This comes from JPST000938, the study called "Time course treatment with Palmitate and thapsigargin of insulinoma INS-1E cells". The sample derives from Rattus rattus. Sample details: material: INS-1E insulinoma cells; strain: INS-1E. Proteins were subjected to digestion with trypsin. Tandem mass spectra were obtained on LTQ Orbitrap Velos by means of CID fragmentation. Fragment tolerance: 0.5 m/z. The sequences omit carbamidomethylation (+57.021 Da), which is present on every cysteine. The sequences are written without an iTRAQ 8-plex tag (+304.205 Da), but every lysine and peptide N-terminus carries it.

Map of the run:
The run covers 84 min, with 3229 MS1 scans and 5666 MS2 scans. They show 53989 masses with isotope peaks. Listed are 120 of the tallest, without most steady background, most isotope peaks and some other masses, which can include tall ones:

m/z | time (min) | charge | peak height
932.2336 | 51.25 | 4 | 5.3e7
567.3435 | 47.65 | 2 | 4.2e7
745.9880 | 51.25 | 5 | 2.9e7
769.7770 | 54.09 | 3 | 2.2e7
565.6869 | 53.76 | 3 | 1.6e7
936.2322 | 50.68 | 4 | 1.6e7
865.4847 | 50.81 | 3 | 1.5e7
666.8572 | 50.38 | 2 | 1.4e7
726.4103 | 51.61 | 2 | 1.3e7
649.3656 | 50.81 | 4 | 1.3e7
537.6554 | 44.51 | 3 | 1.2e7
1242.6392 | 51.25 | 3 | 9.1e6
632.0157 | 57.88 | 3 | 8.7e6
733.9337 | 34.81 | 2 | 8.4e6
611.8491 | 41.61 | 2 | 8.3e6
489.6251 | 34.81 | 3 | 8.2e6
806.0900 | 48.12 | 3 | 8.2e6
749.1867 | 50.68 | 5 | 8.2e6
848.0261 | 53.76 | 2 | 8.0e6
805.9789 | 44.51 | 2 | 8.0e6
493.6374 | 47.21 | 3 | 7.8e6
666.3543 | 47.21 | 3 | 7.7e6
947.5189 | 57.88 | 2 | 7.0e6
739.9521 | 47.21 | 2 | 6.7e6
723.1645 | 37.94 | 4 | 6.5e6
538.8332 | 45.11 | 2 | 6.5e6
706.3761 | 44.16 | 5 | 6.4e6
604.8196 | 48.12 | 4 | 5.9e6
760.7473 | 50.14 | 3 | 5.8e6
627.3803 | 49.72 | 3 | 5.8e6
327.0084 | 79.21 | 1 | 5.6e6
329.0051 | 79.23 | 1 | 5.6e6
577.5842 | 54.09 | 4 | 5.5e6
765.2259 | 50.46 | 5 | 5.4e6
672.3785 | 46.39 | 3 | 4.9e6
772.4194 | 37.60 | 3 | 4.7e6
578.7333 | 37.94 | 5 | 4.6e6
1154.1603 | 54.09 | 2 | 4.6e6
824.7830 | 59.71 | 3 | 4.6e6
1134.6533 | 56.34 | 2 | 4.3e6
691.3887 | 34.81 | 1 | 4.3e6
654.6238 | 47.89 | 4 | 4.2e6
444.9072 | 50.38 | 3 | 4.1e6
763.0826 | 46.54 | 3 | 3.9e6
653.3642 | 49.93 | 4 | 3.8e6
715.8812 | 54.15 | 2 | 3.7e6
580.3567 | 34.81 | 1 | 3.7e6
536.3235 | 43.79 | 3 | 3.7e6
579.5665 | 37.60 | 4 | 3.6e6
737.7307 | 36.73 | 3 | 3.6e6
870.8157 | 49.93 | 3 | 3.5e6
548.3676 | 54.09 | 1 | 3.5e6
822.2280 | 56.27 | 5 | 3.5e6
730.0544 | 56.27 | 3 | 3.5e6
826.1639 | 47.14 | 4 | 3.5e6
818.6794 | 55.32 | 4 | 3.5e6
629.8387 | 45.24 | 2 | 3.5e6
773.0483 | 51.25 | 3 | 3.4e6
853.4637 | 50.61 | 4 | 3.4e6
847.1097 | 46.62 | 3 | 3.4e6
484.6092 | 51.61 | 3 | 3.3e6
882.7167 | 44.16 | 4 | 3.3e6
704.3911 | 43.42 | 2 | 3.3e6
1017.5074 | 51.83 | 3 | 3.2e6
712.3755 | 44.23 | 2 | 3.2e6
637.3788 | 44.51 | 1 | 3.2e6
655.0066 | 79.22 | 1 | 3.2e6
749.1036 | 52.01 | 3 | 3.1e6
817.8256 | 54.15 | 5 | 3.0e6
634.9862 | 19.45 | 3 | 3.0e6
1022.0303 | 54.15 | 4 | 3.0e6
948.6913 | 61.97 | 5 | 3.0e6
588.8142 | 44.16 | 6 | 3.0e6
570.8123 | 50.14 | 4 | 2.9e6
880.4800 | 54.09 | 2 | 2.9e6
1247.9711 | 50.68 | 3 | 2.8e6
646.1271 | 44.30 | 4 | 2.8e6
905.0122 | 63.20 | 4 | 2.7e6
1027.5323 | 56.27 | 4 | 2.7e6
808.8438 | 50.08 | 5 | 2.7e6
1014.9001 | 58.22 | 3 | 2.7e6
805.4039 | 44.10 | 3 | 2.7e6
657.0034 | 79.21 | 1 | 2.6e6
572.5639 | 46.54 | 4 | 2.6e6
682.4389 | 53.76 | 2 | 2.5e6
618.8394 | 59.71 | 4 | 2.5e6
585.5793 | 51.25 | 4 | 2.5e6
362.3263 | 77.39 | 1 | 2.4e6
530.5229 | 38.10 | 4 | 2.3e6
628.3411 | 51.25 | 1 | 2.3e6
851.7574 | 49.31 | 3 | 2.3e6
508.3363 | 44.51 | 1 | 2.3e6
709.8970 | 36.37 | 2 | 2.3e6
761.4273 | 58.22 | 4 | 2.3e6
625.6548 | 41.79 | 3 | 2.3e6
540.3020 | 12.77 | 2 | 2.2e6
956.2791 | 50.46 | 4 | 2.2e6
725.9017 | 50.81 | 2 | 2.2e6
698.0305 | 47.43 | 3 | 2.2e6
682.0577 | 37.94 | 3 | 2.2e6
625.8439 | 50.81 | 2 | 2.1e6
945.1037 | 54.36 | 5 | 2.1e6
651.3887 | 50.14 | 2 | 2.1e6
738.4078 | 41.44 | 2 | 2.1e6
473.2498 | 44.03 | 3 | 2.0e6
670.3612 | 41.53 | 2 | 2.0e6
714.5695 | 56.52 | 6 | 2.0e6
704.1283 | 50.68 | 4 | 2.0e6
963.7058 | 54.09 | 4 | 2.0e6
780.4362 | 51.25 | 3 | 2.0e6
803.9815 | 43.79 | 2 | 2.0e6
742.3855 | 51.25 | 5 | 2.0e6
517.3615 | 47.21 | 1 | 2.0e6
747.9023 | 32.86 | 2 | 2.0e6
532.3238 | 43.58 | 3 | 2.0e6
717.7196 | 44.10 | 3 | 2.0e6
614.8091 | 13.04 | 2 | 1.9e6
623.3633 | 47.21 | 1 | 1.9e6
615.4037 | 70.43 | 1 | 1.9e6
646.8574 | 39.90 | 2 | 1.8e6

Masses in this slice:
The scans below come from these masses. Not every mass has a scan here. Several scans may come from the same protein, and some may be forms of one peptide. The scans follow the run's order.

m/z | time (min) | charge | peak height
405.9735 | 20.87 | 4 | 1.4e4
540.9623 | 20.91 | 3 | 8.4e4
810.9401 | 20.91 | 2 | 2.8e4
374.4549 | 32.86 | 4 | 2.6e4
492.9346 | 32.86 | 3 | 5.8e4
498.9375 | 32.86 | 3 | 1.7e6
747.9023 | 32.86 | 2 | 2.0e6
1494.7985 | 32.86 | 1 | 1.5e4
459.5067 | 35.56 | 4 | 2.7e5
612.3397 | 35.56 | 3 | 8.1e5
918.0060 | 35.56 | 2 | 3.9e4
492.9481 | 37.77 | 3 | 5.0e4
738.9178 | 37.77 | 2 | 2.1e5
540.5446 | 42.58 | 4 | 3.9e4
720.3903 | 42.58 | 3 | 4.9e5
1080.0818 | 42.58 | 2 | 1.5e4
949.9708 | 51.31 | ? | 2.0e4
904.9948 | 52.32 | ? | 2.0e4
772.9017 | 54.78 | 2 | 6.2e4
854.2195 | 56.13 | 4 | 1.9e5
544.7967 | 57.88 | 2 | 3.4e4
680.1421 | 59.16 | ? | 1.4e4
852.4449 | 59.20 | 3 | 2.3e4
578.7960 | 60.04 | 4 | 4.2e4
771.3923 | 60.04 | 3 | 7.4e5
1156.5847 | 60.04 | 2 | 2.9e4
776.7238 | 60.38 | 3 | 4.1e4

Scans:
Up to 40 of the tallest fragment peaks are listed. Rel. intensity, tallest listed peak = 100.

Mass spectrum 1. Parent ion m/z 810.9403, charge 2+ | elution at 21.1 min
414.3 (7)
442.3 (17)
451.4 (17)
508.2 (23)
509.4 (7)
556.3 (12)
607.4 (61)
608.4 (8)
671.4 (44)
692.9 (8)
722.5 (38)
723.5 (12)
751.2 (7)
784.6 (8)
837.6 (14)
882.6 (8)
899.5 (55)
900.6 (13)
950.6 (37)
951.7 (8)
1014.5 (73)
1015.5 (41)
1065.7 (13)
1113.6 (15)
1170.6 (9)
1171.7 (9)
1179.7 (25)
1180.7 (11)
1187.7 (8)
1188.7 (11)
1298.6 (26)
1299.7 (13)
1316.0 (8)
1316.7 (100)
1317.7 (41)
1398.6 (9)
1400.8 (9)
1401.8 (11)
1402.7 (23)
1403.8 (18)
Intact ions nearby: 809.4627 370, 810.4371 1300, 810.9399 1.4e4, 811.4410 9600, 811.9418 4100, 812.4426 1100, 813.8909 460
Peak identities: 451.4 y1 +K, 607.4 y3 +VG, 722.5 y4 +D, 837.6 y5 +D, 950.6 y6 +L, 1065.7 y7 +D, 1179.7 y8 +N, 442.3 b1 +H, 556.3 b2 +N, 671.4 b3 +D, 784.6 b4 +L, 899.5 b5 +D, 1014.5 b6 +D, 1113.6 b7 +V, 1170.6 b8 +G, 882.6 b5-NH3, 414.3 a1, 608.4 y3 isotope, 723.5 y4 isotope, 900.6 b5 isotope, 951.7 y6 isotope, 1015.5 b6 isotope, 1180.7 y8 isotope
Likeliest peptide: HNDLDDVGK
Chance of being right: 0.99
Runners-up: none in contention
Source protein: Alanine--tRNA ligase, cytoplasmic (Aars1, P50475, Rattus norvegicus)

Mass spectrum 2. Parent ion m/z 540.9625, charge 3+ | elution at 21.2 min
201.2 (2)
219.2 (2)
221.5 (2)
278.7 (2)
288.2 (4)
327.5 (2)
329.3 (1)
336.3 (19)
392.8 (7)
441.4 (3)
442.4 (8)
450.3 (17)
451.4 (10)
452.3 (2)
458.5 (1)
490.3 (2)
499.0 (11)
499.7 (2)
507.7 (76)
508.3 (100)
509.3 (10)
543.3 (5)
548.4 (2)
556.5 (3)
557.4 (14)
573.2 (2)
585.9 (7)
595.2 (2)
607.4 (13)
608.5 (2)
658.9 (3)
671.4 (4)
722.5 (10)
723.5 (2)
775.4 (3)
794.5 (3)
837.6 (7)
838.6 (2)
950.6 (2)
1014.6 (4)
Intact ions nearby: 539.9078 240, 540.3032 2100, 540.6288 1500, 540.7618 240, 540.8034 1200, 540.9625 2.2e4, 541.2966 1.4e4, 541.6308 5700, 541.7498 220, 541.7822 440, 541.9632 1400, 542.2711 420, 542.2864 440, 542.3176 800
The same neutral mass as scan 1, at another charge and at about the same time. The peaks in common include scan 1's b2, b3, b6, y1, y3, y4, y5 and y6.
Peak identities: 451.4 y1 +K, 508.3 y2 +G, 607.4 y3 +V, 722.5 y4 +D, 837.6 y5 +D, 950.6 y6 +L, 442.4 b1 +H, 556.5 b2 +N, 278.7 b2++, 671.4 b3 +D, 336.3 b3++, 392.8 b4++ +L, 450.3 b5++ +D, 1014.6 b6 +D, 507.7 b6++, 557.4 b7++ +V, 585.9 b8++ +G, 441.4 b5-H2O++, 499.0 b6-H2O++, 548.4 b7-H2O++, 452.3 y1 isotope, 509.3 y2 isotope, 608.5 y3 isotope, 723.5 y4 isotope, 838.6 y5 isotope
Likeliest peptide: HNDLDDVGK
Chance of being right: 0.99
Runners-up: none in contention
Source protein: Alanine--tRNA ligase, cytoplasmic (Aars1, P50475, Rattus norvegicus)

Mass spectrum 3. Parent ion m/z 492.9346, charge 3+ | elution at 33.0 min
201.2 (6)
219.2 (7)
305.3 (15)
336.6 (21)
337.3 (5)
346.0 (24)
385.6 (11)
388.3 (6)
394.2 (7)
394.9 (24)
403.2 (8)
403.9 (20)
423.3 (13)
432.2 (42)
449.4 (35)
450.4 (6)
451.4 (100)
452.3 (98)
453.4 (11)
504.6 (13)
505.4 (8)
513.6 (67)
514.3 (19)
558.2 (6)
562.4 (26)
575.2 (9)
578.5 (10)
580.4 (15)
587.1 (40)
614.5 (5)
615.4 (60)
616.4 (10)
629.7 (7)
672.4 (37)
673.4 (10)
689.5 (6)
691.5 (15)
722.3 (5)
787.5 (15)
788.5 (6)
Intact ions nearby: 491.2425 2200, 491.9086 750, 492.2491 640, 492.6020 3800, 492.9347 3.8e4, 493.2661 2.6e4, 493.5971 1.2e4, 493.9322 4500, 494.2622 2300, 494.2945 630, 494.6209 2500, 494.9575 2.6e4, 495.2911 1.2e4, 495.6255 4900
Peak identities: 451.4 y1 +K, 562.4 y2 +E[Dehydrated], 346.0 y3++ +Q, 403.2 y4++ +D, 432.2 y5++ +G, 615.4 b2 +FY, 672.4 b3 +G, 449.4 b5-H2O++, 513.6 y6++ or b6++, 787.5 b4 or y4-H2O, 616.4 b2 isotope
Likeliest peptide: FYGDQE[Dehydrated]K
Chance of being right: 0.45
Runners-up: FYGD[Dehydrated]QEK, 0.15
Source protein: Calreticulin (Calr, P18418, Rattus norvegicus), if the peptide is right

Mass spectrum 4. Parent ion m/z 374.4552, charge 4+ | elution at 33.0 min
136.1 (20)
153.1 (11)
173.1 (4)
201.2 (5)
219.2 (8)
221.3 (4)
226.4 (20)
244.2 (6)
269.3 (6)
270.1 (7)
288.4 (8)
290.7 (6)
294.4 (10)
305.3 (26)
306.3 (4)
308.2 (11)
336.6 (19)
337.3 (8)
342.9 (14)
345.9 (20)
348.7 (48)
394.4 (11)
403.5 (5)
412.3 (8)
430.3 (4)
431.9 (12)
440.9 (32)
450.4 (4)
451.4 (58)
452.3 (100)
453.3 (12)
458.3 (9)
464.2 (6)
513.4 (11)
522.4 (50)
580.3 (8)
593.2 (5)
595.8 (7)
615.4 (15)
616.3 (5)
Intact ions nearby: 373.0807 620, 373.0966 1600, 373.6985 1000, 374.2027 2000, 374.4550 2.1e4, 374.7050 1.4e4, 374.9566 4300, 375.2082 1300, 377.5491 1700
Peak identities: 451.4 y1 +K, 226.4 y1++, 580.3 y2 +E, 412.3 y4++ +DQ, 440.9 y5++ +G, 522.4 y6++ +Y, 452.3 b1 +F, 615.4 b2 +Y, 394.4 b4++ +GD, 458.3 b5++ +Q, 431.9 y5-H2O++, 136.1 imm. Y, 453.3 b1 isotope, 616.3 b2 isotope
Likeliest peptide: FYGDQEK
Chance of being right: 0.99
Runners-up: none in contention
Source protein: Calreticulin (Calr, P18418, Rattus norvegicus)

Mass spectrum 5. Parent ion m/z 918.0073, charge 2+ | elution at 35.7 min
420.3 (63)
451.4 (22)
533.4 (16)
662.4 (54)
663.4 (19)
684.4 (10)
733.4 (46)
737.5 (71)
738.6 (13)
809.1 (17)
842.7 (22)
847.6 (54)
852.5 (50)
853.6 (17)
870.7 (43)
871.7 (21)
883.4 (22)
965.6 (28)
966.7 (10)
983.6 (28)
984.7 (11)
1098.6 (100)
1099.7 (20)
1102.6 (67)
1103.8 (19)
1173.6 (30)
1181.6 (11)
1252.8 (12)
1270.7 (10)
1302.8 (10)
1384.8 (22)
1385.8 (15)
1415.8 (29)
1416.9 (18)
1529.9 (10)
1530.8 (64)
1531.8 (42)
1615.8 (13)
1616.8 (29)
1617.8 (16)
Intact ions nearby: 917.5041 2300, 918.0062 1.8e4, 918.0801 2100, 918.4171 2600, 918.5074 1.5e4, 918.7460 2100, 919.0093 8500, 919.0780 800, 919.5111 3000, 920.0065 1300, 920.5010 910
Peak identities: 451.4 y1 +K, 737.5 y4 +TAN, 852.5 y5 +D, 965.6 y6 +I, 1102.6 y7 +H, 1173.6 y8 +A, 1302.8 y9 +E, 1415.8 y10 +L, 420.3 b1 +D, 533.4 b2 +L, 662.4 b3 +E, 733.4 b4 +A, 870.7 b5 +H, 983.6 b6 +I, 1098.6 b7 +D, 1270.7 b9 +TA, 1384.8 b10 +N, 1181.6 b8-H2O, 663.4 b3 isotope, 738.6 y4 isotope, 853.6 y5 isotope, 871.7 b5 isotope, 966.7 y6 isotope, 984.7 b6 isotope, 1099.7 b7 isotope, 1103.8 y7 isotope, 1385.8 b10 isotope, 1416.9 y10 isotope
Likeliest peptide: DLEAHIDTANK
Chance of being right: 0.99
Runners-up: none in contention
Source protein: Myosin-9 (Myh9, Q62812, Rattus norvegicus)

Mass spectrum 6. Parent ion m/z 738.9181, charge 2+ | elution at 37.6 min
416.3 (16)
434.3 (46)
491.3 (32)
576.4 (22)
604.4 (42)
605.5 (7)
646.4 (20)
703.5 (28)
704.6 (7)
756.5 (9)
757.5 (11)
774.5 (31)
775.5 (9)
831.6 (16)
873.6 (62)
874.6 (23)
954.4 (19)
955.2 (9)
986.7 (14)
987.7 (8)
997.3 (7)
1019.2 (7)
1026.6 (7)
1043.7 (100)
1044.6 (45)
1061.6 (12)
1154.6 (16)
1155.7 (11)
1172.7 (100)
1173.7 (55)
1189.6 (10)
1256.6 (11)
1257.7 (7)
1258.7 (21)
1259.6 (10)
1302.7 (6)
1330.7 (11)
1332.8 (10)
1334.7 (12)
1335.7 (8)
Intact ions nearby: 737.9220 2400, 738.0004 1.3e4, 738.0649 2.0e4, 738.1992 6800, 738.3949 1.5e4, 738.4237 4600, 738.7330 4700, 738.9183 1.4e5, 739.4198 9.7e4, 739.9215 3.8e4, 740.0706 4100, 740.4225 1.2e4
Peak identities: 416.3 y3 +QIR, 646.4 y5 +TE, 774.5 y6 +Q, 873.6 y7 +V, 986.7 y8 +I, 1043.7 y9 +G, 434.3 b1 +E, 491.3 b2 +G, 604.4 b3 +I, 703.5 b4 +V, 831.6 b5 +Q, 1061.6 b7 +TE, 1189.6 b8 +Q, 1302.7 b9 +I, 756.5 y6-H2O, 757.5 y6-NH3, 1026.6 y9-NH3, 1172.7 b8-NH3, 576.4 a3, 605.5 b3 isotope, 704.6 b4 isotope, 775.5 y6 isotope, 874.6 y7 isotope, 987.7 y8 isotope, 1044.6 y9 isotope, 1173.7 b8-NH3 isotope
Likeliest peptide: EGIVQTEQIR
Chance of being right: 0.99
Runners-up: none in contention
Source protein: Parafibromin (Cdc73, Q4V8C8, Rattus norvegicus)

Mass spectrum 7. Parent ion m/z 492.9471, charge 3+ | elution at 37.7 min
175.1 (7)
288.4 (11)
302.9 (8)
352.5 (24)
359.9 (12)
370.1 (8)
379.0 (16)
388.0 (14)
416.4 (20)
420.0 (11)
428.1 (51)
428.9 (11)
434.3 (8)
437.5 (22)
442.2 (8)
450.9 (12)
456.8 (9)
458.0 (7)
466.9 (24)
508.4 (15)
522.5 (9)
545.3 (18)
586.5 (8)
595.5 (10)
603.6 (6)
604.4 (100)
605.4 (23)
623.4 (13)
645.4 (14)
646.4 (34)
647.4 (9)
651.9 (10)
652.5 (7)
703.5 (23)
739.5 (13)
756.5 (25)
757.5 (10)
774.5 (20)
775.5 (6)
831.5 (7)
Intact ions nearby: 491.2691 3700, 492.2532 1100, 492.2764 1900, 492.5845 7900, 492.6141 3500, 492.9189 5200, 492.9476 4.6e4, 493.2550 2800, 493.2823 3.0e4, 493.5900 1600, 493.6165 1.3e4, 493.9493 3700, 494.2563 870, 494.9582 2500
Same neutral mass as scan 6, at another charge and at about the same time. The peaks in common include that scan's b1, b3, b4, b5, y5 and y6.
Peak identities: 175.1 y1 +R, 545.3 y4 +EQI, 646.4 y5 +T, 774.5 y6 +Q, 388.0 y6++, 437.5 y7++ +V, 434.3 b1 +E, 604.4 b3 +GI, 302.9 b3++, 703.5 b4 +V, 352.5 b4++, 831.5 b5 +Q, 466.9 b6++ +T, 595.5 b8++ +EQ, 651.9 b9++ +I, 756.5 y6-H2O, 416.4 y3 or b5++, 522.5 y9++ or b7-H2O++, 605.4 b3 isotope, 647.4 y5 isotope, 757.5 y6-H2O isotope, 775.5 y6 isotope
Likeliest peptide: EGIVQTEQIR
Chance of being right: 0.99
Runners-up: none in contention
Source protein: Parafibromin (Cdc73, Q4V8C8, Rattus norvegicus)

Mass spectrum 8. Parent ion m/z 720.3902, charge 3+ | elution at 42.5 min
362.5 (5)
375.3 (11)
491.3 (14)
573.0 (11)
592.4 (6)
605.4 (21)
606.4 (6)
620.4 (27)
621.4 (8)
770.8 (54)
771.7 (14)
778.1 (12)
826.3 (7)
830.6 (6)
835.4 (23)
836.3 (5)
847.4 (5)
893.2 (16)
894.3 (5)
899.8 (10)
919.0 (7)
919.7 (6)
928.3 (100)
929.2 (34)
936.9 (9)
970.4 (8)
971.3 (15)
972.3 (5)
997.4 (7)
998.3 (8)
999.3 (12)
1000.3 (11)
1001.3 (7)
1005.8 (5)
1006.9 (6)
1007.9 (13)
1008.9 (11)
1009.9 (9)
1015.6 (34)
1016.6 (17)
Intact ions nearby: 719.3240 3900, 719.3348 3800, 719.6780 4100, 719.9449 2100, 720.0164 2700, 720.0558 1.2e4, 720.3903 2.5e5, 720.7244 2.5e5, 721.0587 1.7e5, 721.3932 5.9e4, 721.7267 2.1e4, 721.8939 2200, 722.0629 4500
Peak identities: 375.3 y3 +SLR, 605.4 y5 +TE, 847.4 y7 +LE, 1015.6 y9 +PA, 770.8 y14++, 835.4 y15++ +E, 899.8 y16++ +E, 491.3 b2 +GE, 620.4 b3 +E, 573.0 b8++, 778.1 b12++, 893.2 b14++ +TE, 936.9 b15++ +S, 592.4 a3, 606.4 y5 isotope, 1016.6 y9 isotope
Likeliest peptide: GEEPLSARPALETESLR
Chance of being right: 0.99
Runners-up: none in contention
Source protein: Selenoprotein S (Ratsg2, A6JBP8, Rattus norvegicus)

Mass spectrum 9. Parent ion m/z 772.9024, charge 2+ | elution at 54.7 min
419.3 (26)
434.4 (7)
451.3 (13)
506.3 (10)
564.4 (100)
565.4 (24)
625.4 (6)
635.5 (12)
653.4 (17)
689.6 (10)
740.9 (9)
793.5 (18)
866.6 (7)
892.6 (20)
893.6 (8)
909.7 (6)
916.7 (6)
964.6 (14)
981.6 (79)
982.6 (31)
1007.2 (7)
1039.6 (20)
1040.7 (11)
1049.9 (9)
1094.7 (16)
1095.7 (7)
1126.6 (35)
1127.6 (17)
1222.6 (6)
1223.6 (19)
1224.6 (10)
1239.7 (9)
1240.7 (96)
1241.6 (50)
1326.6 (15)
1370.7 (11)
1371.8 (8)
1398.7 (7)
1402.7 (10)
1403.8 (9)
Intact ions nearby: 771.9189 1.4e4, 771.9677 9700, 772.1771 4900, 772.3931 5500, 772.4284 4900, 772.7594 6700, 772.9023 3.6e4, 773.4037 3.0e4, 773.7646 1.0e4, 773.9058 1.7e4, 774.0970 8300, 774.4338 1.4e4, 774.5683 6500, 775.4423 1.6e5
Peak identities: 451.3 y3 +FER, 565.4 y4 +N, 909.7 b5, 1094.7 b7 +AN, 1370.7 b9 +FE, 434.4 y3-NH3, 635.5 b3-NH3, 892.6 b5-NH3, 1095.7 b7 isotope, 1371.8 b9 isotope
Likeliest peptide: FSIQEANFER
Chance of being right: 0.80
Runners-up: none in contention
Source protein: Family with sequence similarity 47, member A (Fam47a, D3ZB93, Rattus norvegicus), if the peptide is right

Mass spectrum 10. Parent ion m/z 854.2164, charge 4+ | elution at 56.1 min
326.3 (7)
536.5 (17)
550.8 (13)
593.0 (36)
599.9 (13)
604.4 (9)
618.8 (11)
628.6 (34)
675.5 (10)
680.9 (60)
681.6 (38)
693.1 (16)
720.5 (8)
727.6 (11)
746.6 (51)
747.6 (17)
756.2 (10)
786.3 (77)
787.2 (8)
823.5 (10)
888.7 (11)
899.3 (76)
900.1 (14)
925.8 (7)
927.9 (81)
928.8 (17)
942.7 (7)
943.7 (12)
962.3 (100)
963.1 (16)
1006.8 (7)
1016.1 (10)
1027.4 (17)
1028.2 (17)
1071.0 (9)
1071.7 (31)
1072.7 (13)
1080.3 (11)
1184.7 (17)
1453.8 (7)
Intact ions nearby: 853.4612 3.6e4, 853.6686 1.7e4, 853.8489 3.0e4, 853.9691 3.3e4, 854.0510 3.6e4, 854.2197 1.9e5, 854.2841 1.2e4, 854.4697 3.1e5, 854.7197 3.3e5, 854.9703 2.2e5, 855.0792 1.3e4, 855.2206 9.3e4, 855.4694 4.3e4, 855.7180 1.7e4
Peak identities: none made
Likeliest peptide: unassigned

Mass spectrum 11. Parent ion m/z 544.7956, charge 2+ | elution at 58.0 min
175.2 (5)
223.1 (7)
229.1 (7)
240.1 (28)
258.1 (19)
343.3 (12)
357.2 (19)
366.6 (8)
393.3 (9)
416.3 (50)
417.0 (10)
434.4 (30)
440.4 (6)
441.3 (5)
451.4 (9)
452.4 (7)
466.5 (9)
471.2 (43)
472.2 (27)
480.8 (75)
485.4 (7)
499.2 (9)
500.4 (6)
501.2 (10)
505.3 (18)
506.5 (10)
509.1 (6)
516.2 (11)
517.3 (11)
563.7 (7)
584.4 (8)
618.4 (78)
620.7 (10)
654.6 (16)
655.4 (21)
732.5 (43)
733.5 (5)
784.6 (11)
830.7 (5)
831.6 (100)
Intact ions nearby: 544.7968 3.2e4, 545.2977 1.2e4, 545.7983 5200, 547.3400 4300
Peak identities: none made
Likeliest peptide: no peptide assigned

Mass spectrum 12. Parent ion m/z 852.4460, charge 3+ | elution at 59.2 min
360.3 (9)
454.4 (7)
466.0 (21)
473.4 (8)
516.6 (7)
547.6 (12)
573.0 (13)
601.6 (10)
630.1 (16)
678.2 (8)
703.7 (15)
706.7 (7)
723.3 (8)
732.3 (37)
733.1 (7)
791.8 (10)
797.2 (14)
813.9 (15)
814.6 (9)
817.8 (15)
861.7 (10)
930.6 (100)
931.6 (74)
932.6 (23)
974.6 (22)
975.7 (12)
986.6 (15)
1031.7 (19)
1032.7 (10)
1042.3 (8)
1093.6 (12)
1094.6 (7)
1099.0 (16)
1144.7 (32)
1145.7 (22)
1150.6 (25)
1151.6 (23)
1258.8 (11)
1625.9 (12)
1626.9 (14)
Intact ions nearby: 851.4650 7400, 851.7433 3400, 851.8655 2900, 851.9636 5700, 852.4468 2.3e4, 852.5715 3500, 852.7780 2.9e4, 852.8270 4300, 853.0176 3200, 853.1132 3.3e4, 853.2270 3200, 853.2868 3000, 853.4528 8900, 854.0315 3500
Peak identities: 360.3 y3 +NAR, 473.4 y4 +I, 930.6 y9, 466.0 y9++, 1093.6 y10 +Y, 1150.6 y11 +G, 678.2 y13++ +GF, 706.7 y14++ +G, 791.8 y16++ +GI, 974.6 b6, 1031.7 b7 +G, 516.6 b7++, 1144.7 b8 +I, 573.0 b8++, 601.6 b9++ +G, 1258.8 b10 +G, 630.1 b10++, 703.7 b11++ +F, 732.3 b12++ +G, 1625.9 b13 +Y, 813.9 b13++, 1042.3 b18++, 1099.0 b19++ +I, 723.3 b12-H2O++, 547.6 y10++ or b2, 931.6 y9 isotope, 975.7 b6 isotope, 1032.7 b7 isotope, 1094.6 y10 isotope, 1145.7 b8 isotope, 1626.9 b13 isotope
Likeliest peptide: ELENALGIGGFGYPAM[Oxidation]AAINAR
Chance of being right: 0.75
Runners-up: ELENALGIGGFGYP[Oxidation]AMAAINAR, 0.20
Source protein: Protein disulfide-isomerase A6 (Pdia6, Q63081, Rattus norvegicus)

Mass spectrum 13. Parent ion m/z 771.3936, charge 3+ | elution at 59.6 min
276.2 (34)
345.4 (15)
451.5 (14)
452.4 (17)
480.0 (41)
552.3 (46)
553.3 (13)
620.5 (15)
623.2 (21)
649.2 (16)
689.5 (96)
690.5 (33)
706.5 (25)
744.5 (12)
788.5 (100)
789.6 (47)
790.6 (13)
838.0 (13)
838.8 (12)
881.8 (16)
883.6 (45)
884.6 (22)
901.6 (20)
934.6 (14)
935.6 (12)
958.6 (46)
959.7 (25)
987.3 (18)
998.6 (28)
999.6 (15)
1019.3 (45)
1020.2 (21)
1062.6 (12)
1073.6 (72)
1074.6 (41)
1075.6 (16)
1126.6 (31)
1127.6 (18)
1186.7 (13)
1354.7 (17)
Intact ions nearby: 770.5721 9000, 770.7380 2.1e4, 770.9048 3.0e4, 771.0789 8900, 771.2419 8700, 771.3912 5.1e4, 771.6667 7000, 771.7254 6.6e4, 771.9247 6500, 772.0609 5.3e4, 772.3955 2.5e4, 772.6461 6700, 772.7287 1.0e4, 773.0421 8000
Peak identities: 276.2 y2 +TR, 552.3 y4 +FE, 689.5 y5 +H, 345.4 y5++, 788.5 y6 +V, 901.6 y7 +I, 451.5 y7++, 958.6 y8 +G, 480.0 y8++, 1073.6 y9 +D, 1186.7 y10 +I, 452.4 b1 +M[Oxidation], 883.6 b5, 998.6 b6 +D, 1126.6 b7 +Q, 620.5 b8++ +I, 1354.7 b9 +D, 1019.3 b15++, 706.5 b10++ or y12-H2O++, 553.3 y4 isotope, 690.5 y5 isotope, 789.6 y6 isotope, 959.7 y8 isotope, 999.6 b6 isotope, 1074.6 y9 isotope, 1127.6 b7 isotope
Likeliest peptide: M[Oxidation]NGFIDQIDGIVHFETR
Chance of being right: 0.99
Runners-up: none in contention
Source protein: COP9 signalosome complex subunit 4 (Cops4, Q68FS2, Rattus norvegicus)

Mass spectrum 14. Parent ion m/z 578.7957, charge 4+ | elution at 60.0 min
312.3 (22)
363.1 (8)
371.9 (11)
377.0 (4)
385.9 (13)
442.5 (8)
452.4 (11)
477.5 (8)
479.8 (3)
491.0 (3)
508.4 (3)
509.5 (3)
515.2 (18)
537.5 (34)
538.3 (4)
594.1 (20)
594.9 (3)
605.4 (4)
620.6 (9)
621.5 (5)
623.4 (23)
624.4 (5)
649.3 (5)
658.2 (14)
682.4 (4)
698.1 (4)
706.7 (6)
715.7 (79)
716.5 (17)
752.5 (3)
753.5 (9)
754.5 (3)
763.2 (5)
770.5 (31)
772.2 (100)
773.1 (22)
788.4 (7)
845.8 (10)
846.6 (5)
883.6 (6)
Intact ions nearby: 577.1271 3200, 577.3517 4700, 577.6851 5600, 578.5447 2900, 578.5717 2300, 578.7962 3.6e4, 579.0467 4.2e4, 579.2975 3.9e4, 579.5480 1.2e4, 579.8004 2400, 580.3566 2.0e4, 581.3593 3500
The same neutral mass as scan 13, at another charge and at about the same time. Shared peaks include that scan's b1, b8++, y6 and y8++.
Peak identities: 788.4 y6, 479.8 y8++ +GI, 537.5 y9++ +D, 594.1 y10++ +I, 658.2 y11++ +Q, 715.7 y12++ +D, 477.5 y12+++, 772.2 y13++ +I, 515.2 y13+++, 845.8 y14++ +F, 452.4 b1 +M[Oxidation], 623.4 b3 +NG, 312.3 b3++, 770.5 b4 +F, 620.6 b8++, 605.4 b3-H2O, 752.5 b4-H2O, 753.5 b4-NH3, 385.9 b4++ or y6-H2O++, 442.5 b5++ or y7-H2O++, 624.4 b3 isotope, 754.5 b4-NH3 isotope
Likeliest peptide: M[Oxidation]NGFIDQIDGIVHFETR
Chance of being right: 0.99
Runners-up: none in contention
Source protein: COP9 signalosome complex subunit 4 (Cops4, Q68FS2, Rattus norvegicus)

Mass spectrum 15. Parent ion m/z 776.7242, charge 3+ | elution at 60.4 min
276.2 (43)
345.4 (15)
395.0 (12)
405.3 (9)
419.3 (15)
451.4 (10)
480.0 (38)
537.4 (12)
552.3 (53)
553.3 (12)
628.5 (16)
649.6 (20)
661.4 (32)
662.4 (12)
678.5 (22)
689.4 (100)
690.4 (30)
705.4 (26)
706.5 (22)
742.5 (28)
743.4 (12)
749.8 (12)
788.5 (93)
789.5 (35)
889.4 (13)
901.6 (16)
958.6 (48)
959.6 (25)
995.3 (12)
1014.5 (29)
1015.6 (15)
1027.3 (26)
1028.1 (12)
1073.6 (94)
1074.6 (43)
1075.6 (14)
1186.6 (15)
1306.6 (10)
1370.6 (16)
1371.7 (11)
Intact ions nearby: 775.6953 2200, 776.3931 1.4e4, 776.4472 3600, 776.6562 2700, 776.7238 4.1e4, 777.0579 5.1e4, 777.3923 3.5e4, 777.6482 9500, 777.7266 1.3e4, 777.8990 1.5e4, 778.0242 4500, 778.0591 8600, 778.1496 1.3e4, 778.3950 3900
Relative to scan 13, the neutral mass is about 15.99 Da heavier. Shared peaks include that scan's y5++, y6, y7, y7++, y8, y8++, y9 and y10. Shifted by that mass, divided by the ion's charge: that scan's b6 to 1014.5, b8++ to 628.5, b9 to 1370.6, b15++ to 1027.3.
Peak identities: 276.2 y2 +TR, 405.3 y3 +E, 552.3 y4 +F, 689.4 y5 +H, 345.4 y5++, 788.5 y6 +V, 395.0 y6++, 901.6 y7 +I, 451.4 y7++, 958.6 y8 +G, 480.0 y8++, 1073.6 y9 +D, 537.4 y9++, 1186.6 y10 +I, 1014.5 b6, 628.5 b8++ +QI, 1370.6 b9 +D, 889.4 b13++, 1027.3 b15++ +FE, 705.4 b10-H2O++, 553.3 y4 isotope, 690.4 y5 isotope, 789.5 y6 isotope, 959.6 y8 isotope, 1015.6 b6 isotope, 1074.6 y9 isotope, 1371.7 b9 isotope
Likeliest peptide: M[Dioxidation]NGFIDQIDGIVHFETR
Chance of being right: 0.80
Runners-up: none in contention
Source protein: COP9 signalosome complex subunit 4 (Cops4, Q68FS2, Rattus norvegicus), if the peptide is right

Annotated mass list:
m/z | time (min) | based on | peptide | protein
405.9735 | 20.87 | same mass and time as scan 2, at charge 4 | HNDLDDVGK | Aars1
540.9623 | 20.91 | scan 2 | HNDLDDVGK | Aars1
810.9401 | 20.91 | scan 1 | HNDLDDVGK | Aars1
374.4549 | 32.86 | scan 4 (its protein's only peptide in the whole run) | FYGDQEK | Calr (rests on one peptide)
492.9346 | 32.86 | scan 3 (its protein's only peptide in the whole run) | FYGDQE[Dehydrated]K (only a guess) | Calr, if the peptide is right (rests on one peptide)
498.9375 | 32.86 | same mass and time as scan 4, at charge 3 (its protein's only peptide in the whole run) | FYGDQEK | Calr (rests on one peptide)
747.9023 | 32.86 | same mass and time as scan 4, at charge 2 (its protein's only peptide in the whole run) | FYGDQEK | Calr (rests on one peptide)
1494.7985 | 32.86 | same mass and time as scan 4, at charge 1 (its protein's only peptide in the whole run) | FYGDQEK | Calr (rests on one peptide)
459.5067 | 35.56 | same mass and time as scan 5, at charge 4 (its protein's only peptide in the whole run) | DLEAHIDTANK | Myh9 (rests on one peptide)
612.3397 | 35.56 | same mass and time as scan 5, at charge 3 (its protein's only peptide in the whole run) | DLEAHIDTANK | Myh9 (rests on one peptide)
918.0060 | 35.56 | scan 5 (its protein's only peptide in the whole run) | DLEAHIDTANK | Myh9 (rests on one peptide)
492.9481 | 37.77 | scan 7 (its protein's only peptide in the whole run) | EGIVQTEQIR | Cdc73 (rests on one peptide)
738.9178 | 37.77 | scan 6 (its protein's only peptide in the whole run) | EGIVQTEQIR | Cdc73 (rests on one peptide)
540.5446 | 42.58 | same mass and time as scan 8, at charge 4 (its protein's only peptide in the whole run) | GEEPLSARPALETESLR | Ratsg2 (rests on one peptide)
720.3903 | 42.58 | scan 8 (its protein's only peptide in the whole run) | GEEPLSARPALETESLR | Ratsg2 (rests on one peptide)
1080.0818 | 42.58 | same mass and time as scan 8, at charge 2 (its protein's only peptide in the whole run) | GEEPLSARPALETESLR | Ratsg2 (rests on one peptide)
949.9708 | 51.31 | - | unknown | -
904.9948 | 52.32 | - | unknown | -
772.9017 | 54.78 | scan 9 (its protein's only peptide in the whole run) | FSIQEANFER (uncertain) | Fam47a, if the peptide is right (rests on one peptide)
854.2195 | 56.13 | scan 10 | unknown | -
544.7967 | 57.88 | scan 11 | unknown | -
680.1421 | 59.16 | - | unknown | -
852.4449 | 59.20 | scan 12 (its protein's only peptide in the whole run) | ELENALGIGGFGYPAM[Oxidation]AAINAR (site uncertain) | Pdia6 (rests on one peptide)
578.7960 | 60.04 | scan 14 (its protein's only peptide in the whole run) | M[Oxidation]NGFIDQIDGIVHFETR | Cops4 (rests on one peptide)
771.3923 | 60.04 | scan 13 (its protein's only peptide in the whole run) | M[Oxidation]NGFIDQIDGIVHFETR | Cops4 (rests on one peptide)
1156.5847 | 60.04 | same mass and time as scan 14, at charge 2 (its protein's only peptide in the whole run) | M[Oxidation]NGFIDQIDGIVHFETR | Cops4 (rests on one peptide)
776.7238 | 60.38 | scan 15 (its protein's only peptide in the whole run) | M[Dioxidation]NGFIDQIDGIVHFETR (uncertain) | Cops4, if the peptide is right (rests on one peptide)